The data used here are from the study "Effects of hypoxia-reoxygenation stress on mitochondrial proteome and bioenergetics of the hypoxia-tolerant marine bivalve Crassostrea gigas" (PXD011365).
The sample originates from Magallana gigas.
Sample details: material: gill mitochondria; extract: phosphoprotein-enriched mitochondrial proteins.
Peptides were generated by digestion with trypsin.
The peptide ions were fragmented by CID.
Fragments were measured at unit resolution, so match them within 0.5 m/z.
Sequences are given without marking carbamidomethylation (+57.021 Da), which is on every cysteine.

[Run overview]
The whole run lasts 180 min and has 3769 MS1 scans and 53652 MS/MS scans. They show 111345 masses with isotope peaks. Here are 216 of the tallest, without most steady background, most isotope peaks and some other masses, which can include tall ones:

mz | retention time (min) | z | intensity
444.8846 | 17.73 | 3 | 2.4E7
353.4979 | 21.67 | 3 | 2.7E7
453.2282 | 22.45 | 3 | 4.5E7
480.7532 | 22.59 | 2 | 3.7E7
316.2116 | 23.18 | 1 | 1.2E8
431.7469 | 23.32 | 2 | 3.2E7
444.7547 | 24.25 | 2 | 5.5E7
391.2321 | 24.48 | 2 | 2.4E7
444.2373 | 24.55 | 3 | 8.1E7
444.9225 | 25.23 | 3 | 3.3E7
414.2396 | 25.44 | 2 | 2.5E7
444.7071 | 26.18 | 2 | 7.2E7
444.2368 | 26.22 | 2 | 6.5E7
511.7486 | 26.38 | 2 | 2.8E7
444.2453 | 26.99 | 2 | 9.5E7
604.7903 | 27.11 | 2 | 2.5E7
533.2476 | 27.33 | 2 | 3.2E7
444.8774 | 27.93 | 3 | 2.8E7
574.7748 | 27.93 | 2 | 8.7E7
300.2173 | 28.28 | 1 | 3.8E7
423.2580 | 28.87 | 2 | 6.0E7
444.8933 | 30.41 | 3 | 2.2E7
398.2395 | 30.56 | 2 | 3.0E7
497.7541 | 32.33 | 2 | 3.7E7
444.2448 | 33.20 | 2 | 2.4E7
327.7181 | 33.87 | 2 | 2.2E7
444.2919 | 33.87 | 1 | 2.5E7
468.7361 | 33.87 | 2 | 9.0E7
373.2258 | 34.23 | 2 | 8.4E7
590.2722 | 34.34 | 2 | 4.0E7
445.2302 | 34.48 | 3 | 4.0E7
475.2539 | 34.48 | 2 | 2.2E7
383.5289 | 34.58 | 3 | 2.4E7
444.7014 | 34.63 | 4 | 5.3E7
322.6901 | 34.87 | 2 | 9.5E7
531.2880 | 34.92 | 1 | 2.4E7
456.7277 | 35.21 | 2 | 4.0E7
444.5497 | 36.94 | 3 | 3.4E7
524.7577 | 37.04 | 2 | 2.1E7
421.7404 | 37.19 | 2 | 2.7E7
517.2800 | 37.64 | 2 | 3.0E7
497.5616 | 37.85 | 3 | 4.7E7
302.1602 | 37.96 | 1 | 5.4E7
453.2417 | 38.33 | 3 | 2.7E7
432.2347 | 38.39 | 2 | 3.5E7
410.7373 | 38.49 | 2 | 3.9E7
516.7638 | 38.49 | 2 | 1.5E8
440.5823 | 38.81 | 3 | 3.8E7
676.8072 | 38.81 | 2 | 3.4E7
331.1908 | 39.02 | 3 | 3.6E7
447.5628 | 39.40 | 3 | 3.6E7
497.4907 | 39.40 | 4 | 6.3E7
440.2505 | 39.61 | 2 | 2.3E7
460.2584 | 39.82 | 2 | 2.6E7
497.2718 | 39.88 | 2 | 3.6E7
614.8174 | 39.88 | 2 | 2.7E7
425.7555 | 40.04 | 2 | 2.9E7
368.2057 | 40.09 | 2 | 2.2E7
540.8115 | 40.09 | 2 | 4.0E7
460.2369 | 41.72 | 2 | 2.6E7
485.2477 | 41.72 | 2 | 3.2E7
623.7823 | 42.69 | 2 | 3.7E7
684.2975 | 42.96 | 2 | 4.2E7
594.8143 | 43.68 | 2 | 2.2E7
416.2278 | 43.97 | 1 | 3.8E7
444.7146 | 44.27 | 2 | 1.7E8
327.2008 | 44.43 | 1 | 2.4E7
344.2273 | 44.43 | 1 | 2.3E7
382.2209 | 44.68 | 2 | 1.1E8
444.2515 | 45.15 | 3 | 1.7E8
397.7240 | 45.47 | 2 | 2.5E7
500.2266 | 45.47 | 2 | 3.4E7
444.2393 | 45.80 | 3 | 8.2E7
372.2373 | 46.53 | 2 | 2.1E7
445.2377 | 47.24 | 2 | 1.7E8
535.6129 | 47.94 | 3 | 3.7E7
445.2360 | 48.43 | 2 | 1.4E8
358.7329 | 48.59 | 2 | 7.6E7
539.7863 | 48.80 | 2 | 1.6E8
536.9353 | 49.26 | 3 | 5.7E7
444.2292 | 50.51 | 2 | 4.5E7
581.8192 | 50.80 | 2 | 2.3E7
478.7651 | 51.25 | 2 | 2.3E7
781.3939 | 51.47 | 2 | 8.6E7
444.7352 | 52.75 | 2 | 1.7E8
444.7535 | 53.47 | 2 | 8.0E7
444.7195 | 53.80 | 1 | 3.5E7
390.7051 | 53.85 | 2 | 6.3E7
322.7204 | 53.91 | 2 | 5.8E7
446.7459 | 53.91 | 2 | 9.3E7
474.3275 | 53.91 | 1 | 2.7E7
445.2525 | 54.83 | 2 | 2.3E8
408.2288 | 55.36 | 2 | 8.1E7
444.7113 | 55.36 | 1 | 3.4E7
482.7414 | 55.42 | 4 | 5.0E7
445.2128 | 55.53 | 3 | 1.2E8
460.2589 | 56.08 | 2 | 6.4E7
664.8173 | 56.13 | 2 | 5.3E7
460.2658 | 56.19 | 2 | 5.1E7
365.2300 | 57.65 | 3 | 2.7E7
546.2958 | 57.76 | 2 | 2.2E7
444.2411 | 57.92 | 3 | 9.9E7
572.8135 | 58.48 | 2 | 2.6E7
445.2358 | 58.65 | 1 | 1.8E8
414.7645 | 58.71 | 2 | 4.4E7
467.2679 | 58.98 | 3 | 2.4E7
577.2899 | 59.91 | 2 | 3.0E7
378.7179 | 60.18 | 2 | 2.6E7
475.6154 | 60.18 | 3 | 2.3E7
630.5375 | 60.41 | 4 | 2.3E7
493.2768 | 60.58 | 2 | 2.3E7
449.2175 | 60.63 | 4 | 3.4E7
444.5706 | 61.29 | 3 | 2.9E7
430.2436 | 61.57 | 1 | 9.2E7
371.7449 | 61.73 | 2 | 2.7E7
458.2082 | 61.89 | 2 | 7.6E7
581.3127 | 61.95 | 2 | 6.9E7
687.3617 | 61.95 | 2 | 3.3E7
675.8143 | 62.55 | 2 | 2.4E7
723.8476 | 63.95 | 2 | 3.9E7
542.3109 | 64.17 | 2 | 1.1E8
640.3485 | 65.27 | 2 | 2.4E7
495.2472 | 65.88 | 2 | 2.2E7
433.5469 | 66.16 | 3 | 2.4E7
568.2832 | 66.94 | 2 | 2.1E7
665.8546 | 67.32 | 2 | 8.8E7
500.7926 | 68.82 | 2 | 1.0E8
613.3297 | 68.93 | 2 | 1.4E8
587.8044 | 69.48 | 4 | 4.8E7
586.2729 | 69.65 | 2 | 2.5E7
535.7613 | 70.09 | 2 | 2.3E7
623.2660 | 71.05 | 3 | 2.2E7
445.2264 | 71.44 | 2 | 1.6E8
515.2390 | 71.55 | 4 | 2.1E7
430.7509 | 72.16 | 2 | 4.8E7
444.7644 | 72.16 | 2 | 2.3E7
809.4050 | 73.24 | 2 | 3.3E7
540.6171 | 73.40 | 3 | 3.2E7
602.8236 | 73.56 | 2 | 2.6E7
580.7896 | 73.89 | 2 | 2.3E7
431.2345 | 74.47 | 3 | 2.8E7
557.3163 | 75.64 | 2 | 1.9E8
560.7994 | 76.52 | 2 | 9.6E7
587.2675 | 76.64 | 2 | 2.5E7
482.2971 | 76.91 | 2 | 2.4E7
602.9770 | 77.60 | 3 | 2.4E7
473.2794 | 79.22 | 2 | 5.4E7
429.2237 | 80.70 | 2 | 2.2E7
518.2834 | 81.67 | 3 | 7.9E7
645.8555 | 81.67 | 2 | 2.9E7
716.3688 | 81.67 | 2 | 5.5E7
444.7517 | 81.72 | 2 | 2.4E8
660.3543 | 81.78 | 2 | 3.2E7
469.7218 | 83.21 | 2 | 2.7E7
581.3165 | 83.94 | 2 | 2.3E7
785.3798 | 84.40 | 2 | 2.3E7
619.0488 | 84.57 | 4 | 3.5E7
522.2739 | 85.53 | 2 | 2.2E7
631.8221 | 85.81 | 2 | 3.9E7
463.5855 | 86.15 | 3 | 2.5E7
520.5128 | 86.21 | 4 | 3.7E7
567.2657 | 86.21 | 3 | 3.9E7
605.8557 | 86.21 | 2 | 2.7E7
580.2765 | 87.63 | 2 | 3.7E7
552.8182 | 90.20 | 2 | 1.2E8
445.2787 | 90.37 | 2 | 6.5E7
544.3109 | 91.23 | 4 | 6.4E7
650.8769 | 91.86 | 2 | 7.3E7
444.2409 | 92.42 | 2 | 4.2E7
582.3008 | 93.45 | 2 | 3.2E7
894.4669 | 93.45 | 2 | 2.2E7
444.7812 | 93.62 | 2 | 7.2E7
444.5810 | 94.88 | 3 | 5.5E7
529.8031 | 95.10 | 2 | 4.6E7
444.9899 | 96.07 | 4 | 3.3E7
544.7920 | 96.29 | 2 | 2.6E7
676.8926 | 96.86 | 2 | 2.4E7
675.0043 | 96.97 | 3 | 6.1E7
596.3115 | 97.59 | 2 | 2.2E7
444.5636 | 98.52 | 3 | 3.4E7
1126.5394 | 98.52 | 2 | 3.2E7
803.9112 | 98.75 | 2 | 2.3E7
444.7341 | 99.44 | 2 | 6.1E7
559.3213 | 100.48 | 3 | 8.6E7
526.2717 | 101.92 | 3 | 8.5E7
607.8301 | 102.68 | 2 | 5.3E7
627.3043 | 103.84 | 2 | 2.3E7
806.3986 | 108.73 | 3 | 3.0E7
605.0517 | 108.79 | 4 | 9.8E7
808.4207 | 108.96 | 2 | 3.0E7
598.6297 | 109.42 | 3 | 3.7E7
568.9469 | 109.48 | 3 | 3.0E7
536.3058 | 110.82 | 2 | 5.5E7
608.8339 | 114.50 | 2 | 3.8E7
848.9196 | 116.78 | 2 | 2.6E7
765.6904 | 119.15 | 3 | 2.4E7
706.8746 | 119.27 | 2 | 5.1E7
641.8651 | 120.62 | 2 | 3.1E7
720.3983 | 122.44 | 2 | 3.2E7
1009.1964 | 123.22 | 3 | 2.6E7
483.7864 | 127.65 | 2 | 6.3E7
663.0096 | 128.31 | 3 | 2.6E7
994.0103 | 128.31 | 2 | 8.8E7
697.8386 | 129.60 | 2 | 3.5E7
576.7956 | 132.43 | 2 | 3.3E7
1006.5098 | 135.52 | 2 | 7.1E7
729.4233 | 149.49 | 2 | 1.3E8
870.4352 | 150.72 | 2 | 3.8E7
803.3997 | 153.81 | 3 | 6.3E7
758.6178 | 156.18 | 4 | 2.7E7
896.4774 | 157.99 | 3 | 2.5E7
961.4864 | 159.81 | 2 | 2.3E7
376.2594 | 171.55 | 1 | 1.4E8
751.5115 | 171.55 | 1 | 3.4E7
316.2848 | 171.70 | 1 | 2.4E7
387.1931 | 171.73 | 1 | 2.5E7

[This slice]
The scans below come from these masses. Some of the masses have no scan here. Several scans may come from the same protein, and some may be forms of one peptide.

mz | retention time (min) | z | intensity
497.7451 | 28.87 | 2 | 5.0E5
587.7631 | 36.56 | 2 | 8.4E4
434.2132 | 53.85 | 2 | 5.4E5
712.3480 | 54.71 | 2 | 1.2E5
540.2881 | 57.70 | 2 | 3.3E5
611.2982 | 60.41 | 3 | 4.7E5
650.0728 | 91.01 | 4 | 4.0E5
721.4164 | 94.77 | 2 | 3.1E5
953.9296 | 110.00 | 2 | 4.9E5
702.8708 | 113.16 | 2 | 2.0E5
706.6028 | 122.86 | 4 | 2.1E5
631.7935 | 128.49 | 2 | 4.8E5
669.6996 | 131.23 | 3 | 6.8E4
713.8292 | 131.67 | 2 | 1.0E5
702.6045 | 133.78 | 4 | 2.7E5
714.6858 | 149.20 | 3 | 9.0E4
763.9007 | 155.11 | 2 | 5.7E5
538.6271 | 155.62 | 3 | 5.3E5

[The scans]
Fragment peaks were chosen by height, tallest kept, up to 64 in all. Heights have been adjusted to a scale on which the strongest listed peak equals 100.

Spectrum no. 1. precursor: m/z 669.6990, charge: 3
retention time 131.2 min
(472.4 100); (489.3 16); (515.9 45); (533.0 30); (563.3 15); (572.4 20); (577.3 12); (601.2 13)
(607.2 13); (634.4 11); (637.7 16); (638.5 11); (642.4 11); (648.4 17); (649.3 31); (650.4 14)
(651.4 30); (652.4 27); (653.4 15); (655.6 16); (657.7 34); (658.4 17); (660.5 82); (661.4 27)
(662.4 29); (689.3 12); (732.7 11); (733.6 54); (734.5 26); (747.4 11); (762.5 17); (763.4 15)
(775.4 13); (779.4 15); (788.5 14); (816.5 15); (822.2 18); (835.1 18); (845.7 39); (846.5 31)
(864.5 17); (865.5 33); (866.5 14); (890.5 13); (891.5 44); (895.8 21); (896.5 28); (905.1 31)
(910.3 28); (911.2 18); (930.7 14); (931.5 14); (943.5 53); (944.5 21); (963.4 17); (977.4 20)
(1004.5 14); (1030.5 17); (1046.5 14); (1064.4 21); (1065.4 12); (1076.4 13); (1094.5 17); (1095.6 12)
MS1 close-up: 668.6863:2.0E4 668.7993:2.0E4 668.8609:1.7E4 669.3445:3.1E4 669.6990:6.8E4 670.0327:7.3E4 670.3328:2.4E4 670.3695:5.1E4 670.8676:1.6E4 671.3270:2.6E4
Putative peptide: VVSQYSSLLSPLAVDAVMK (high)
Peak identities:
m/z 472.4: y9(2+)
m/z 489.3: b9(2+)
m/z 515.9: y10(2+)
m/z 533.0: b10(2+)
m/z 563.3: y5
m/z 572.4: y11(2+) or b11-H2O(2+)
m/z 577.3: b5
m/z 662.4: y6
m/z 733.6: y7
m/z 734.5: y7 iso1
m/z 864.5: b8
m/z 865.5: b17(2+)
m/z 905.1: y17(2+)
m/z 943.5: y9
m/z 944.5: y9 iso1
m/z 977.4: b9
m/z 1030.5: y10
m/z 1064.4: b10
m/z 1065.4: b10 iso1

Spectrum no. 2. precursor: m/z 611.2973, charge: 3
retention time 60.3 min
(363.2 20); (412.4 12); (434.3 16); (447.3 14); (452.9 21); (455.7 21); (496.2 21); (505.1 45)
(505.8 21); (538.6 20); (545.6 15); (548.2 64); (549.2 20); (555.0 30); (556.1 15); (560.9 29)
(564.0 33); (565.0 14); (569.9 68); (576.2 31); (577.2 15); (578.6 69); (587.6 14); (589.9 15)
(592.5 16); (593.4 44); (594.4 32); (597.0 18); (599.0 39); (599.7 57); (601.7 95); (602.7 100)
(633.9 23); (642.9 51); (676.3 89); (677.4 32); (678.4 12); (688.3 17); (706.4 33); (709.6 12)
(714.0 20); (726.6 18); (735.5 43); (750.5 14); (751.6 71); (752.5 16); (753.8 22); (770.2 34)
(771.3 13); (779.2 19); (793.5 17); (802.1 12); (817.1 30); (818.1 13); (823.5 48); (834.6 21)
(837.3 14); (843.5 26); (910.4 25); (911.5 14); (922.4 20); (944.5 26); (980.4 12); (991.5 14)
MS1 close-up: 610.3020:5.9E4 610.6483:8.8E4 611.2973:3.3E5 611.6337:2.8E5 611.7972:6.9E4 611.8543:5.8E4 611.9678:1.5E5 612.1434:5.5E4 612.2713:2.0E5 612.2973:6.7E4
Putative peptide: GIHPTSISESFQNASEK (high)
Peak identities:
m/z 363.2: y3
m/z 412.4: y7(2+)
m/z 434.3: y4
m/z 452.9: b9-H2O(2+)
m/z 505.1: b10(2+)
m/z 564.0: y10(2+)
m/z 593.4: b6
m/z 642.9: b12(2+)
m/z 676.3: y6
m/z 677.4: y6 iso1
m/z 706.4: b7
m/z 726.6: b14-H2O(2+)
m/z 735.5: b14(2+)
m/z 779.2: b15(2+)
m/z 793.5: b8
m/z 823.5: y7
m/z 834.6: b16-H2O(2+)
m/z 843.5: b16(2+)
m/z 910.4: y8
m/z 911.5: y8 iso1
m/z 922.4: b9
m/z 991.5: b10-H2O

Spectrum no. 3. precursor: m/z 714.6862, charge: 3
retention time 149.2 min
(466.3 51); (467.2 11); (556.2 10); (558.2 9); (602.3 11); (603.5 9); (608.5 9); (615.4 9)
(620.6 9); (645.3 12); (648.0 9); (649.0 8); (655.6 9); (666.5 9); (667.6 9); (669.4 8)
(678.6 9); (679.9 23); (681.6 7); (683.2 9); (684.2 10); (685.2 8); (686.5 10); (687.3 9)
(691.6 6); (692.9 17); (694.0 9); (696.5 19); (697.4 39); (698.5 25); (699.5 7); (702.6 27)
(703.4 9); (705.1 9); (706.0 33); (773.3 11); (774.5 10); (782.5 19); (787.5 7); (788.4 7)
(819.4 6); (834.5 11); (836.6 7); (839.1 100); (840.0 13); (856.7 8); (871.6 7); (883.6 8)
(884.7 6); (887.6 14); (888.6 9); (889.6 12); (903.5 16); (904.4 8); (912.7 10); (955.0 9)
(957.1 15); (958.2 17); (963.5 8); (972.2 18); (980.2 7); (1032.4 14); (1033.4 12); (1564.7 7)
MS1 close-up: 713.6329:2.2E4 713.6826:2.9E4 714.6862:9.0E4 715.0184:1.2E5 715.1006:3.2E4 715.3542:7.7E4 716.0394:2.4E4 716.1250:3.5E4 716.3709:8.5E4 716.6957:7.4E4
Putative peptide: SVEDPFDLEPFSAELPPPR (low)
Peak identities:
m/z 466.3: y4
m/z 467.2: y4 iso1
m/z 556.2: y10(2+) or b10-H2O(2+)
m/z 620.6: y11(2+)
m/z 691.6: y6-NH3
m/z 773.3: b14-H2O(2+) or b7-NH3
m/z 782.5: b14(2+)
m/z 839.1: b15(2+)
m/z 856.7: y15(2+)
m/z 887.6: b16(2+)
m/z 903.5: b8
m/z 904.4: b8 iso1
m/z 1032.4: b9
m/z 1033.4: b9 iso1

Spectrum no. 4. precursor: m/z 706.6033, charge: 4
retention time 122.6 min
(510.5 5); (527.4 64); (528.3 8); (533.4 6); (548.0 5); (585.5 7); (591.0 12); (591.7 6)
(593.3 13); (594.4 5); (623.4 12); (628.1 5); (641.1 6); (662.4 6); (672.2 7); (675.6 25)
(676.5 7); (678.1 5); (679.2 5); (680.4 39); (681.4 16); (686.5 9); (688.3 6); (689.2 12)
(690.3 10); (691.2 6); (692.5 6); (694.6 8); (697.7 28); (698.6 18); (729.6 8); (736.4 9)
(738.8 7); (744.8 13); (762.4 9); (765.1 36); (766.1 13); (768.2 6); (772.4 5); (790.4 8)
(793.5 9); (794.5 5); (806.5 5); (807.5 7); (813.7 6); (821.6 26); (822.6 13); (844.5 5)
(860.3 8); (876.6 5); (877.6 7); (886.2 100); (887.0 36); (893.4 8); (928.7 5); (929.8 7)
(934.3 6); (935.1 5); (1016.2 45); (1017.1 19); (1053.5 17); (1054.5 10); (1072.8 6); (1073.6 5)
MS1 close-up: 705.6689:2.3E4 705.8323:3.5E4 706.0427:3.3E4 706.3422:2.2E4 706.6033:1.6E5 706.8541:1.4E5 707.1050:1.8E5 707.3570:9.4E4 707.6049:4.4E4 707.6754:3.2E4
Putative peptide: KHTLPDLPYDYNALEPYISADIM(+15.99)K (high)
Peak identities:
m/z 527.4: y9(2+)
m/z 591.0: b10(2+) or b15(3+)
m/z 593.3: y5
m/z 594.4: y5 iso1
m/z 662.4: y6-H2O
m/z 680.4: y6
m/z 681.4: y6 iso1
m/z 692.5: b6
m/z 729.6: b12(2+)
m/z 765.1: b13(2+)
m/z 793.5: y7
m/z 794.5: y7 iso1
m/z 821.6: b14(2+)
m/z 886.2: b15(2+)
m/z 893.4: b23(3+) or y23-H2O(3+)
m/z 1016.2: b17(2+)
m/z 1053.5: y9
m/z 1054.5: y9 iso1

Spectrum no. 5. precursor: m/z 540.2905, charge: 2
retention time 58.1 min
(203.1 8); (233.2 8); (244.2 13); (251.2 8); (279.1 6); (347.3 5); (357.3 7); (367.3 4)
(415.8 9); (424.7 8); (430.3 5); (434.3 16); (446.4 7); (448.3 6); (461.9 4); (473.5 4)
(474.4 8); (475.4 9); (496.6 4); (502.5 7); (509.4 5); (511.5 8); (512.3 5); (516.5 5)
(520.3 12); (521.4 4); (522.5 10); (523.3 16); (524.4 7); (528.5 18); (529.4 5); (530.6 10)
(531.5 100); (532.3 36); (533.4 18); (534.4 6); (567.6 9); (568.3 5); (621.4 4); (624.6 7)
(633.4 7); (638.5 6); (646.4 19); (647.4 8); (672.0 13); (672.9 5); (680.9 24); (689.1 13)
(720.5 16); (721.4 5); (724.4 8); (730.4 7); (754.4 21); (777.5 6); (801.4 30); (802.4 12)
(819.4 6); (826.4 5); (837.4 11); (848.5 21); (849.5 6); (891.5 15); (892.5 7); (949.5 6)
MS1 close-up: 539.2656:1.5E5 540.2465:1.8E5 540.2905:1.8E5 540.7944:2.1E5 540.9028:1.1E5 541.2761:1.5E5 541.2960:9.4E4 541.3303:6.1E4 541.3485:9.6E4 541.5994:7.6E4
Putative peptide: STNMIVSSLK (high)
Peak identities:
m/z 347.3: y3
m/z 434.3: y4 or b4
m/z 446.4: y8(2+)
m/z 531.5: parent-H2O(2+)
m/z 533.4: y5
m/z 534.4: y5 iso1
m/z 646.4: y6
m/z 647.4: y6 iso1
m/z 777.5: y7
m/z 891.5: y8
m/z 892.5: y8 iso1

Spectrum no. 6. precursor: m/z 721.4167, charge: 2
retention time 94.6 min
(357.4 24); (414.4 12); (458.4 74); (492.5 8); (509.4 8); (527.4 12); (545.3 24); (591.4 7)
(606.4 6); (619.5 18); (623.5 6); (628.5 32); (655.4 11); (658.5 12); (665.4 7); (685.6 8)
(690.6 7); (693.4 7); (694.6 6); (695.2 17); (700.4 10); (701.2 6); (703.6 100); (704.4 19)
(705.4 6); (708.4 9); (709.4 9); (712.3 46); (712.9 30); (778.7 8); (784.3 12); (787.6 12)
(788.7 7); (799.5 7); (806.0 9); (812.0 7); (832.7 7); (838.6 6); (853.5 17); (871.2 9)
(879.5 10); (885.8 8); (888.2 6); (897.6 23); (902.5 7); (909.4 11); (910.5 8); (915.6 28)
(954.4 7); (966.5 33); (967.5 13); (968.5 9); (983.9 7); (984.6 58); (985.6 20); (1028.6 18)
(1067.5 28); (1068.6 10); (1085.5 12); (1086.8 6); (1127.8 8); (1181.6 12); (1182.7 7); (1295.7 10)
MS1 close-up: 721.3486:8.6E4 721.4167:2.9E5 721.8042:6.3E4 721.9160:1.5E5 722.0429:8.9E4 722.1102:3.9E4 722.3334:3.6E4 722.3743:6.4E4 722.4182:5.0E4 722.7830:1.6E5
Putative peptide: SVQVLQEISTPLK (high)
Peak identities:
m/z 357.4: y3
m/z 414.4: b4
m/z 458.4: y4
m/z 509.4: b5-H2O
m/z 527.4: b5
m/z 545.3: y5
m/z 628.5: y11(2+)
m/z 655.4: b6
m/z 658.5: y6
m/z 712.3: parent-H2O(2+)
m/z 784.3: b7
m/z 787.6: y7
m/z 788.7: y7 iso1
m/z 879.5: b8-H2O
m/z 897.6: b8
m/z 915.6: y8
m/z 966.5: b9-H2O
m/z 967.5: b9-H2O iso1
m/z 984.6: b9
m/z 985.6: b9 iso1
m/z 1028.6: y9
m/z 1085.5: b10
m/z 1127.8: y10
m/z 1182.7: b11
m/z 1295.7: b12

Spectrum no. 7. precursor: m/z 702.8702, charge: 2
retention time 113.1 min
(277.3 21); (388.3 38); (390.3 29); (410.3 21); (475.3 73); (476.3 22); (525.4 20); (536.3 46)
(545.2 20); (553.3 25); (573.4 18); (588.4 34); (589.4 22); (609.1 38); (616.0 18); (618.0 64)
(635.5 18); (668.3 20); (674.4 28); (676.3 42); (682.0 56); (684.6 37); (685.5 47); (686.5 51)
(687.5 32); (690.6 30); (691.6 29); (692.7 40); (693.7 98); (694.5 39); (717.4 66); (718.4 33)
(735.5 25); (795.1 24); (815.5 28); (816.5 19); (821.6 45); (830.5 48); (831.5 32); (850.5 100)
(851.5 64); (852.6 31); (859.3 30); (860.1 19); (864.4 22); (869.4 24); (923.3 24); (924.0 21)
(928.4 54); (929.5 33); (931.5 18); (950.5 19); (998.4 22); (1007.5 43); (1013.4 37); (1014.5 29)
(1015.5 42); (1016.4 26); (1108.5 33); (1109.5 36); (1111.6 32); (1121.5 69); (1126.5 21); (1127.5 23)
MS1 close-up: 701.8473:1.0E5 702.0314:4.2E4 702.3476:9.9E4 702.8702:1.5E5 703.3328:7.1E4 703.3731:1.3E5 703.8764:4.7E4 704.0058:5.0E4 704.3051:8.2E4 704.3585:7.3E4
Putative peptide: GLINGEDAVEIFK (high)
Peak identities:
m/z 390.3: y3-NH3
m/z 536.3: y4
m/z 618.0: y11(2+)
m/z 635.5: y5
m/z 674.4: y12(2+)
m/z 693.7: parent-H2O(2+)
m/z 821.6: y7
m/z 869.4: b9
m/z 950.5: y8
m/z 998.4: b10
m/z 1007.5: y9
m/z 1111.6: b11
m/z 1121.5: y10

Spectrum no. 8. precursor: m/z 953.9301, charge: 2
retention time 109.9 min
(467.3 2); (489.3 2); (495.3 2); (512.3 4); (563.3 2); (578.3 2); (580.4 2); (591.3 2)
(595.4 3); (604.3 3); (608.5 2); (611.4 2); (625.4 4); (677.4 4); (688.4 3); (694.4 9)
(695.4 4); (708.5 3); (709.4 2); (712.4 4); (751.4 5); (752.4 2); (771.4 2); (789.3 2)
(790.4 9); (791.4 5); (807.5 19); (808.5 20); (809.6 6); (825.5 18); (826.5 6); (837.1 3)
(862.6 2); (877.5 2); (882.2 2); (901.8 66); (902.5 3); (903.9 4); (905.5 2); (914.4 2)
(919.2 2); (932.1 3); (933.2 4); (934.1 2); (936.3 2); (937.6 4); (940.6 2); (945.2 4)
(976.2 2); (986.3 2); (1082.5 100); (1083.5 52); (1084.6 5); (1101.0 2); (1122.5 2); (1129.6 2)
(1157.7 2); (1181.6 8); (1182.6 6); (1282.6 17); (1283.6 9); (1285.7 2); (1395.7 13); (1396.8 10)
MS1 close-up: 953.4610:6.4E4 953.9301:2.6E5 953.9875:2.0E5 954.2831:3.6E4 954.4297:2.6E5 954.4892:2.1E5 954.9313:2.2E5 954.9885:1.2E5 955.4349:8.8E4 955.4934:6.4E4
Putative peptide: none found

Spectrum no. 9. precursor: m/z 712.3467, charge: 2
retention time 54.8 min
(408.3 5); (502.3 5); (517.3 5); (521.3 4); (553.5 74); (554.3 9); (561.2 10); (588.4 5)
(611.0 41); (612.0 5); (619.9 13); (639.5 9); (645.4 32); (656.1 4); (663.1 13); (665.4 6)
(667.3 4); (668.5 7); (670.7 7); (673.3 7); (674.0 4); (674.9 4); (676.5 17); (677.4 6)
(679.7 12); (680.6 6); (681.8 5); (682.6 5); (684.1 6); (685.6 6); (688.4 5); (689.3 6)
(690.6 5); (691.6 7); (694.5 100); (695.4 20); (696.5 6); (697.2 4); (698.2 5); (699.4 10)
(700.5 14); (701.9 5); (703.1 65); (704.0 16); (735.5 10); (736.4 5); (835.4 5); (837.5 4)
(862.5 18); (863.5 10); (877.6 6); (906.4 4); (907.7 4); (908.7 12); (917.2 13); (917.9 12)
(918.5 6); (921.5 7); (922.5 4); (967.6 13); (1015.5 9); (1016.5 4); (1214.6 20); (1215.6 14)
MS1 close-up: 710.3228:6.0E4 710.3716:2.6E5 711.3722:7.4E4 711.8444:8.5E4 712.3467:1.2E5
Putative peptide: SDDSRPPFLSSSK with an M+1 precursor (high)
Peak identities:
m/z 408.3: y4
m/z 521.3: y5
m/z 553.5: y10(2+)
m/z 561.2: b5
m/z 611.0: y11(2+)
m/z 703.1: parent-H2O(2+)
m/z 862.5: y8
m/z 863.5: y8 iso1
m/z 1015.5: b9
m/z 1016.5: b9 iso1

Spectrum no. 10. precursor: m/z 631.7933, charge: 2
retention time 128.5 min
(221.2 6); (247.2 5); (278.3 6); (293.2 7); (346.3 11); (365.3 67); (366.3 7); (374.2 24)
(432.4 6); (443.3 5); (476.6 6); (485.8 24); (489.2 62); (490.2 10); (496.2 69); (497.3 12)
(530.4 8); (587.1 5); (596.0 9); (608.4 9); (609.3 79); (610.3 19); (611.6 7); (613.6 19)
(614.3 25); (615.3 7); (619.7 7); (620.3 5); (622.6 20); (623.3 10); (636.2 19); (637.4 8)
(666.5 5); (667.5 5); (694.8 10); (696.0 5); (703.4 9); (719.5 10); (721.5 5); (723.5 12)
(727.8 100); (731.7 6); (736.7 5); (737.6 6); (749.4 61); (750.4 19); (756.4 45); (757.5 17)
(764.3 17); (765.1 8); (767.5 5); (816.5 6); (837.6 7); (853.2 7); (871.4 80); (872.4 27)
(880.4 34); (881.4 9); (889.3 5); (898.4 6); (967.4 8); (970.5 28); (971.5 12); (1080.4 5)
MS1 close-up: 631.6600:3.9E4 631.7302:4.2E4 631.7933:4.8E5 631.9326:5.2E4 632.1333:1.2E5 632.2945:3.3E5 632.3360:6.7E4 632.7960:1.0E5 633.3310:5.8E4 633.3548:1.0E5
Putative peptide: EYVDFLMSMK (high)
Peak identities:
m/z 278.3: y2
m/z 293.2: b2
m/z 365.3: y3
m/z 366.3: y3 iso1
m/z 374.2: b3-H2O
m/z 485.8: y8(2+)
m/z 489.2: b4-H2O
m/z 490.2: b4-H2O iso1
m/z 496.2: y4
m/z 497.3: y4 iso1
m/z 609.3: y5
m/z 610.3: y5 iso1
m/z 622.6: parent-H2O(2+)
m/z 636.2: b5-H2O
m/z 749.4: b6-H2O
m/z 750.4: b6-H2O iso1
m/z 756.4: y6
m/z 757.5: y6 iso1
m/z 767.5: b6
m/z 871.4: y7
m/z 872.4: y7 iso1
m/z 880.4: b7-H2O
m/z 881.4: b7-H2O iso1
m/z 898.4: b7
m/z 967.4: b8-H2O
m/z 970.5: y8
m/z 971.5: y8 iso1

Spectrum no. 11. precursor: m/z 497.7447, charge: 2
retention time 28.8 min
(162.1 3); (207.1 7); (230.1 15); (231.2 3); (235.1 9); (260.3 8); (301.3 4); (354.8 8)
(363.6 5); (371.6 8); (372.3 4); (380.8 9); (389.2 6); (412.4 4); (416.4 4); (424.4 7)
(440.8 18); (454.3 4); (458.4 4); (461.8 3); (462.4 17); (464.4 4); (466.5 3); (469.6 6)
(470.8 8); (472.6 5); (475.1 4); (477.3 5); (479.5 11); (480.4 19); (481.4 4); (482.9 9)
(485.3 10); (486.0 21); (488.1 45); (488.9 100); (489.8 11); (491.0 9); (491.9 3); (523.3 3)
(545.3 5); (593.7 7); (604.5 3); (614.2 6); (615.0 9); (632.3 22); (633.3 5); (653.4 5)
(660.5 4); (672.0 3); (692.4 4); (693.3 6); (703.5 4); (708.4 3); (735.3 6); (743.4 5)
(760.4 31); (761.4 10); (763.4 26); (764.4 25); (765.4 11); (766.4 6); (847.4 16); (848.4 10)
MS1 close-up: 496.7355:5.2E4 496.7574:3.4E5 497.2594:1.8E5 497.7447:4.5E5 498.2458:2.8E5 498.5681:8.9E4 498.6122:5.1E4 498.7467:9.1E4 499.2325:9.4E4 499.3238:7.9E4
Putative peptide: FSQNEELK (high)
Peak identities:
m/z 207.1: a2
m/z 235.1: b2
m/z 260.3: y2
m/z 380.8: y6(2+)
m/z 389.2: y3
m/z 477.3: b4
m/z 488.9: parent-H2O(2+)
m/z 632.3: y5
m/z 633.3: y5 iso1
m/z 735.3: b6
m/z 743.4: y6-NH3
m/z 760.4: y6
m/z 761.4: y6 iso1
m/z 847.4: y7
m/z 848.4: b7

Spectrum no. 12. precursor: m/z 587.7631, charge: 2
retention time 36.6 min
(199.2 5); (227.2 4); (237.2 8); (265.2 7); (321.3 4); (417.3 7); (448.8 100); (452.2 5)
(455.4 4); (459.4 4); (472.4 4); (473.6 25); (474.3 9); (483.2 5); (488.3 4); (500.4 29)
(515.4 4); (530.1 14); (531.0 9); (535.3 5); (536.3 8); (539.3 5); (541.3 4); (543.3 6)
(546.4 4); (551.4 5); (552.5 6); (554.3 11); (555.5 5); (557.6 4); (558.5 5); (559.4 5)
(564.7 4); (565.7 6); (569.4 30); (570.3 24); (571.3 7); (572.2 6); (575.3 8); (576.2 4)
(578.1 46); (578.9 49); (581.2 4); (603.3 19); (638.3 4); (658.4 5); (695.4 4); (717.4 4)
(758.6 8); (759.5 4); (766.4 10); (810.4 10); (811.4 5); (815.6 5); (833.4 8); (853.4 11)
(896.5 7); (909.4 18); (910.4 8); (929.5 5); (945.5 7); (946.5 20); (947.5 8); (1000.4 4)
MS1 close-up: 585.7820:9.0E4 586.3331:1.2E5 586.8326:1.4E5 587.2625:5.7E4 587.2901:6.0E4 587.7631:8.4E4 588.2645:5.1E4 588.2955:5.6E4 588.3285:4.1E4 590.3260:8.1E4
Putative peptide: SSFSYGEGNAR (fairly high)
Peak identities:
m/z 417.3: y4
m/z 546.4: y5
m/z 554.3: b5-H2O
m/z 555.5: b5-H2O iso1
m/z 578.9: parent-H2O(2+)
m/z 603.3: y6
m/z 766.4: y7
m/z 853.4: y8
m/z 929.5: b9

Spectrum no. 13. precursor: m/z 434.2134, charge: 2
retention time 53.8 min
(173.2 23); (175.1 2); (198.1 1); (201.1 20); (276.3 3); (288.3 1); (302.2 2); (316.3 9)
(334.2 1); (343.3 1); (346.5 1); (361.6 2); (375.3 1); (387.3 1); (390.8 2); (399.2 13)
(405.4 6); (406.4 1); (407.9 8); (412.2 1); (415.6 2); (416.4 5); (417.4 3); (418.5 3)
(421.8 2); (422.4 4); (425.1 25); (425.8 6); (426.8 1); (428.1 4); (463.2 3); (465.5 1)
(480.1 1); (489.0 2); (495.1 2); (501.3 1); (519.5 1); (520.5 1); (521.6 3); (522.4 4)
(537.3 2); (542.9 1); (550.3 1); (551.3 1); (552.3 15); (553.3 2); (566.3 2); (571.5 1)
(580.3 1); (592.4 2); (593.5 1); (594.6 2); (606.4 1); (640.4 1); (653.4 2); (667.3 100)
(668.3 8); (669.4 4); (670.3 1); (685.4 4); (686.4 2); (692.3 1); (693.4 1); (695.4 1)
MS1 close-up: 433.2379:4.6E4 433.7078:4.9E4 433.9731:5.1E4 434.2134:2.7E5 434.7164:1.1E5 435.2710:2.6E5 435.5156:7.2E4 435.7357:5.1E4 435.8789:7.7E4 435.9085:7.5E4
Putative peptide: SLDFETR (high)
Peak identities:
m/z 173.2: a2
m/z 175.1: y1
m/z 201.1: b2
m/z 276.3: y2
m/z 316.3: b3
m/z 405.4: y3
m/z 406.4: y3 iso1
m/z 425.1: parent-H2O(2+)
m/z 463.2: b4
m/z 552.3: y4
m/z 553.3: y4 iso1
m/z 667.3: y5
m/z 668.3: y5 iso1

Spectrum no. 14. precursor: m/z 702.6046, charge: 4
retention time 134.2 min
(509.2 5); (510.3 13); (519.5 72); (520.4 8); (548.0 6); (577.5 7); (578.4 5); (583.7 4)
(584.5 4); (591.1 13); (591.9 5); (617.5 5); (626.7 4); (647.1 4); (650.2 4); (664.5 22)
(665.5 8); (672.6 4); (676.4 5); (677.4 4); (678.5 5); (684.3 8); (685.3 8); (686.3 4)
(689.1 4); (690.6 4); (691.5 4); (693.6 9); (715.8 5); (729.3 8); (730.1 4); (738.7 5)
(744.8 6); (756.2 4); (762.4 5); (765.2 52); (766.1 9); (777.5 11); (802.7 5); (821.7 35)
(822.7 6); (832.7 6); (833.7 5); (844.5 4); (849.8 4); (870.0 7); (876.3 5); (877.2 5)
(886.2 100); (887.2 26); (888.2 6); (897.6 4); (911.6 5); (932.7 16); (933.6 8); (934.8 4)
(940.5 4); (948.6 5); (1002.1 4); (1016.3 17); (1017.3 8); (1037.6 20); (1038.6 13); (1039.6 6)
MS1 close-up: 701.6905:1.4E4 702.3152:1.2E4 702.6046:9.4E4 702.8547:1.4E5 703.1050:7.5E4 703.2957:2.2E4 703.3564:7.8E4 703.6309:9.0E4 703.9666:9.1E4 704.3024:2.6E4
Relative to scan 4, this peptide measures about 15.99 Da lighter. Shared peaks include that scan's b12(2+), b13(2+), b14(2+), b15(2+) and b17(2+). Moved by the same mass, divided by the ion's charge: scan 4's y6 to 664.5, y7 to 777.5, y9 to 1037.6, y9(2+) to 519.5.
Putative peptide: KHTLPDLPYDYNALEPYISADIMK (high)
Peak identities:
m/z 519.5: y9(2+)
m/z 591.1: b10(2+) or b15(3+)
m/z 664.5: y6
m/z 665.5: y6 iso1
m/z 729.3: b12(2+)
m/z 765.2: b13(2+)
m/z 777.5: y7
m/z 821.7: b14(2+)
m/z 886.2: b15(2+)
m/z 1002.1: y17(2+)
m/z 1016.3: b17(2+)
m/z 1037.6: y9
m/z 1038.6: y9 iso1

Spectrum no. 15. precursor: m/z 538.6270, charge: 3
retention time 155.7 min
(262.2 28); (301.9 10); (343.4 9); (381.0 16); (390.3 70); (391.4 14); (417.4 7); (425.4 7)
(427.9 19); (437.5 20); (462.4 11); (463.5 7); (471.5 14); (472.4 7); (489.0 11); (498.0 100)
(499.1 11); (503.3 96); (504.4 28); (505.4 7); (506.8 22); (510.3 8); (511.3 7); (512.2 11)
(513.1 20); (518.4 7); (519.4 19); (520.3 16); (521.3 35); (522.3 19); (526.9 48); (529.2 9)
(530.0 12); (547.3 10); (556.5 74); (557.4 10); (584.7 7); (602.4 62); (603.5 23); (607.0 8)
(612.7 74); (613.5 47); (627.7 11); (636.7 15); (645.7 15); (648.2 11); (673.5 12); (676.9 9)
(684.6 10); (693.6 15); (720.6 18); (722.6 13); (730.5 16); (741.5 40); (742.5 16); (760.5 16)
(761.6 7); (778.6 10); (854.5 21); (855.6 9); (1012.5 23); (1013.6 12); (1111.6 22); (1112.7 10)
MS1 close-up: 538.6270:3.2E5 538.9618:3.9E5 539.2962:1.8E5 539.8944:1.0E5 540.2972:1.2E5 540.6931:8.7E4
Putative peptide: LDNPMGLLSAVLQSR (high)
Peak identities:
m/z 262.2: y2
m/z 301.9: y5(2+)
m/z 381.0: y7(2+)
m/z 390.3: y3
m/z 391.4: y3 iso1
m/z 427.9: b8(2+)
m/z 437.5: y8(2+)
m/z 462.4: b9-H2O(2+)
m/z 471.5: b9(2+)
m/z 498.0: b10-H2O(2+)
m/z 503.3: y4
m/z 504.4: y4 iso1
m/z 506.8: b10(2+)
m/z 556.5: b11(2+)
m/z 602.4: y5
m/z 603.5: y5 iso1
m/z 612.7: b12(2+)
m/z 636.7: y12(2+)
m/z 673.5: y6
m/z 676.9: b13(2+)
m/z 684.6: y13-H2O(2+)
m/z 693.6: y13(2+)
m/z 720.6: b14(2+)
m/z 741.5: b7
m/z 742.5: b7 iso1
m/z 760.5: y7
m/z 761.6: y7 iso1
m/z 854.5: b8
m/z 855.6: b8 iso1
m/z 1012.5: b10
m/z 1013.6: b10 iso1
m/z 1111.6: b11
m/z 1112.7: b11 iso1

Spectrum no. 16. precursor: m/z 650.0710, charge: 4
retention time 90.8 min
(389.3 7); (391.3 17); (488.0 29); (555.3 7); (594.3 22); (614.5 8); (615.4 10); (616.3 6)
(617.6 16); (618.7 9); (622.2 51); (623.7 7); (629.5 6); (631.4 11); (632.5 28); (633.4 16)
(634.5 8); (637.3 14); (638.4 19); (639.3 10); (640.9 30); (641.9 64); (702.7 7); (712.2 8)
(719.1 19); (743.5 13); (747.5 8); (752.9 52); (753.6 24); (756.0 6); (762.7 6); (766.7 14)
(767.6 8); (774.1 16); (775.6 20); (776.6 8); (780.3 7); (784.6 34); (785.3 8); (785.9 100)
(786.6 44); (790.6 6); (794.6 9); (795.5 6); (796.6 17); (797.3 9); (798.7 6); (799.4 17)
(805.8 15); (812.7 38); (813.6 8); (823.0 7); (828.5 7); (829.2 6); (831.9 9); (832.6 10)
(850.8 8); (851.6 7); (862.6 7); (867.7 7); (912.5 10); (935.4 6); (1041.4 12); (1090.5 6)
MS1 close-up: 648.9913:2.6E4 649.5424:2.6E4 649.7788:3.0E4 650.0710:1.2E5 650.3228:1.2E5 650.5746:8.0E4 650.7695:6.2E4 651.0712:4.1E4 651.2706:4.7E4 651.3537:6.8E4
Putative peptide: NQVTYEEAIQEPFHHGGESLIAK (fairly high)
Peak identities:
m/z 719.1: y19(3+) or b19(3+)
m/z 752.9: y20(3+)
m/z 775.6: y14(2+) or b13(2+)
m/z 785.9: y21(3+)
m/z 831.9: y15(2+)
m/z 867.7: y16(2+)
m/z 912.5: b15(2+)
m/z 935.4: b8

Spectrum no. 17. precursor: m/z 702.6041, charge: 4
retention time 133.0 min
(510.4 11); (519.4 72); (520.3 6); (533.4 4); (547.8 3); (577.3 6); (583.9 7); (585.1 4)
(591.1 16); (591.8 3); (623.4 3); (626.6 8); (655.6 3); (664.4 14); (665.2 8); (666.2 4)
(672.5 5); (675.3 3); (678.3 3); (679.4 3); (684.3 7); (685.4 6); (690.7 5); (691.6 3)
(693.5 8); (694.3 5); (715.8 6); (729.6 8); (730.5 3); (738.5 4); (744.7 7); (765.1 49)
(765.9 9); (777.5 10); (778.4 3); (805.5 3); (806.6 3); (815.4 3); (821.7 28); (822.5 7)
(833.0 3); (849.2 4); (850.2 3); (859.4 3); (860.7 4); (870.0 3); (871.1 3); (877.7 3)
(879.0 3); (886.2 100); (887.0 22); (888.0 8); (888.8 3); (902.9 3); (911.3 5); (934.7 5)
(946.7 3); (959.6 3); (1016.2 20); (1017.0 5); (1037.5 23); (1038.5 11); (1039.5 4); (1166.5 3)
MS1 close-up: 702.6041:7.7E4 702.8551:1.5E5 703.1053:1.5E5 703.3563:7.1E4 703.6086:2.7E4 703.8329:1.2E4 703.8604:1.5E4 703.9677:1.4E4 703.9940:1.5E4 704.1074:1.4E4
The same precursor as scan 14. Shared peaks include scan 14's b12(2+), b13(2+), b14(2+), b15(2+), b17(2+), y6, y9 and y9(2+).
Putative peptide: KHTLPDLPYDYNALEPYISADIMK (high)
Peak identities:
m/z 510.4: b13(3+) or y9-H2O(2+)
m/z 519.4: y9(2+)
m/z 591.1: b10(2+) or b15(3+)
m/z 664.4: y6
m/z 675.3: b6-NH3
m/z 729.6: b12(2+)
m/z 765.1: b13(2+)
m/z 777.5: y7 or a7
m/z 821.7: b14(2+)
m/z 886.2: b15(2+)
m/z 1016.2: b17(2+)
m/z 1037.5: y9
m/z 1038.5: y9 iso1
m/z 1166.5: y10

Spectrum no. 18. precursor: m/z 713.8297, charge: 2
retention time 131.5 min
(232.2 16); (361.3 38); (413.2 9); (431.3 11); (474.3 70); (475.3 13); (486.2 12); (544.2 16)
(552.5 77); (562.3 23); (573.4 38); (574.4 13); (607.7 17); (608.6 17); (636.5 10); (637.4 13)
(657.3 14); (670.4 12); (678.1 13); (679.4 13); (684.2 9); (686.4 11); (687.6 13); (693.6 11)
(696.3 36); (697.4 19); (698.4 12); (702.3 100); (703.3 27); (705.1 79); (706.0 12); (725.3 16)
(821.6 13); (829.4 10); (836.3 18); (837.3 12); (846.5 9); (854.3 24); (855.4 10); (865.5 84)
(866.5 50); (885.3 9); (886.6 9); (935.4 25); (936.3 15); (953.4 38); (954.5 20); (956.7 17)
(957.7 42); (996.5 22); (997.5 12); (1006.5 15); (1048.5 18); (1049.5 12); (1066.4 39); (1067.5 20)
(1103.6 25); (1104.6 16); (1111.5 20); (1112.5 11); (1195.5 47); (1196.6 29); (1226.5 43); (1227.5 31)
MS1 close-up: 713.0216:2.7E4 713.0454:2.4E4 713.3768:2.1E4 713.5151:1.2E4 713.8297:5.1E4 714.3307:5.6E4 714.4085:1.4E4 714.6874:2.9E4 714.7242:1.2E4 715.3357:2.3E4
Putative peptide: SLDDMYEVLEGR (high)
Peak identities:
m/z 232.2: y2
m/z 361.3: y3
m/z 413.2: b4-H2O
m/z 431.3: b4
m/z 474.3: y4
m/z 475.3: y4 iso1
m/z 544.2: b5-H2O
m/z 562.3: b5
m/z 573.4: y5
m/z 574.4: y5 iso1
m/z 670.4: y11(2+)
m/z 702.3: y6
m/z 703.3: y6 iso1
m/z 705.1: parent-H2O(2+)
m/z 725.3: b6
m/z 836.3: b7-H2O
m/z 837.3: b7-H2O iso1
m/z 854.3: b7
m/z 855.4: b7 iso1
m/z 865.5: y7
m/z 866.5: y7 iso1
m/z 935.4: b8-H2O
m/z 936.3: b8-H2O iso1
m/z 953.4: b8
m/z 954.5: b8 iso1
m/z 996.5: y8
m/z 997.5: y8 iso1
m/z 1048.5: b9-H2O
m/z 1049.5: b9-H2O iso1
m/z 1066.4: b9
m/z 1067.5: b9 iso1
m/z 1111.5: y9
m/z 1112.5: y9 iso1
m/z 1195.5: b10
m/z 1196.6: b10 iso1
m/z 1226.5: y10
m/z 1227.5: y10 iso1

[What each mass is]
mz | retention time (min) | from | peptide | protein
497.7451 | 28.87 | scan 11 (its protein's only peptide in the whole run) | FSQNEELK | non-specific serine/threonine protein kinase (A0A8W8J8F7) (rests on one peptide)
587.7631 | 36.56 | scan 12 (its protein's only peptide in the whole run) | SSFSYGEGNAR | long-chain-fatty-acid--CoA ligase (A0A8W8HY04) (rests on one peptide)
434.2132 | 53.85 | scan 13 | SLDFETR | SHC-transforming protein 1 (K1QI67)
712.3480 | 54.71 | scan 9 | SDDSRPPFLSSSK with an M+1 precursor | Large ribosomal subunit protein mL44 (K1R8V6)
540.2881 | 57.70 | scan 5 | STNMIVSSLK | Choline/carnitine acyltransferase domain-containing protein (A0A8W8LL59)
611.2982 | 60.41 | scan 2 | GIHPTSISESFQNASEK | T-complex protein 1 subunit delta (A0A8W8I2H8)
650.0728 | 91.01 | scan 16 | NQVTYEEAIQEPFHHGGESLIAK | Epidermal growth factor receptor substrate 15 (A0A8W8IM11)
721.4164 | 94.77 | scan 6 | SVQVLQEISTPLK | T-complex protein 1 subunit delta (A0A8W8I2H8)
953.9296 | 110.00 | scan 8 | no label | -
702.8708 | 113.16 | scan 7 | GLINGEDAVEIFK | Epidermal growth factor receptor substrate 15 (A0A8W8IM11)
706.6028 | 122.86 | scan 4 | KHTLPDLPYDYNALEPYISADIM(+15.99)K | Superoxide dismutase (A0A8W8JBN8)
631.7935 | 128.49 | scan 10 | EYVDFLMSMK | Complement component 1 Q subcomponent-binding protein, mitochondrial (A0A8W8KW40)
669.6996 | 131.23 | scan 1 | VVSQYSSLLSPLAVDAVMK | T-complex protein 1 subunit delta (A0A8W8I2H8)
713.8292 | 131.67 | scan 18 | SLDDMYEVLEGR | Choline/carnitine acyltransferase domain-containing protein (A0A8W8LL59)
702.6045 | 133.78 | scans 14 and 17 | KHTLPDLPYDYNALEPYISADIMK | Superoxide dismutase (A0A8W8JBN8)
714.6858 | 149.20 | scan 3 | SVEDPFDLEPFSAELPPPR (uncertain) | SHC-transforming protein 1 (K1QI67), if the peptide is right
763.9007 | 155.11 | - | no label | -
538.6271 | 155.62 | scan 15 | LDNPMGLLSAVLQSR | Large ribosomal subunit protein mL44 (K1R8V6)

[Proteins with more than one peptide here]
- Scans 1, 2 and 6: 3 peptides of T-complex protein 1 subunit delta (A0A8W8I2H8, Magallana gigas). These scans cover residues 122-151 and 170-188 of its 535 residues.
- Scans 5 and 18: 2 peptides of Choline/carnitine acyltransferase domain-containing protein (A0A8W8LL59, Magallana gigas). These scans cover residues 159-168 and 649-660 of its 665 residues.
- Scans 7 and 16: 2 peptides of Epidermal growth factor receptor substrate 15 (A0A8W8IM11, Magallana gigas). These scans cover residues 133-145 and 1385-1407 of its 1737 residues.
- Scans 9 and 15: 2 peptides of Large ribosomal subunit protein mL44 (CGI_10021936, K1R8V6, Magallana gigas). These scans cover residues 245-259 and 318-330 of its 364 residues.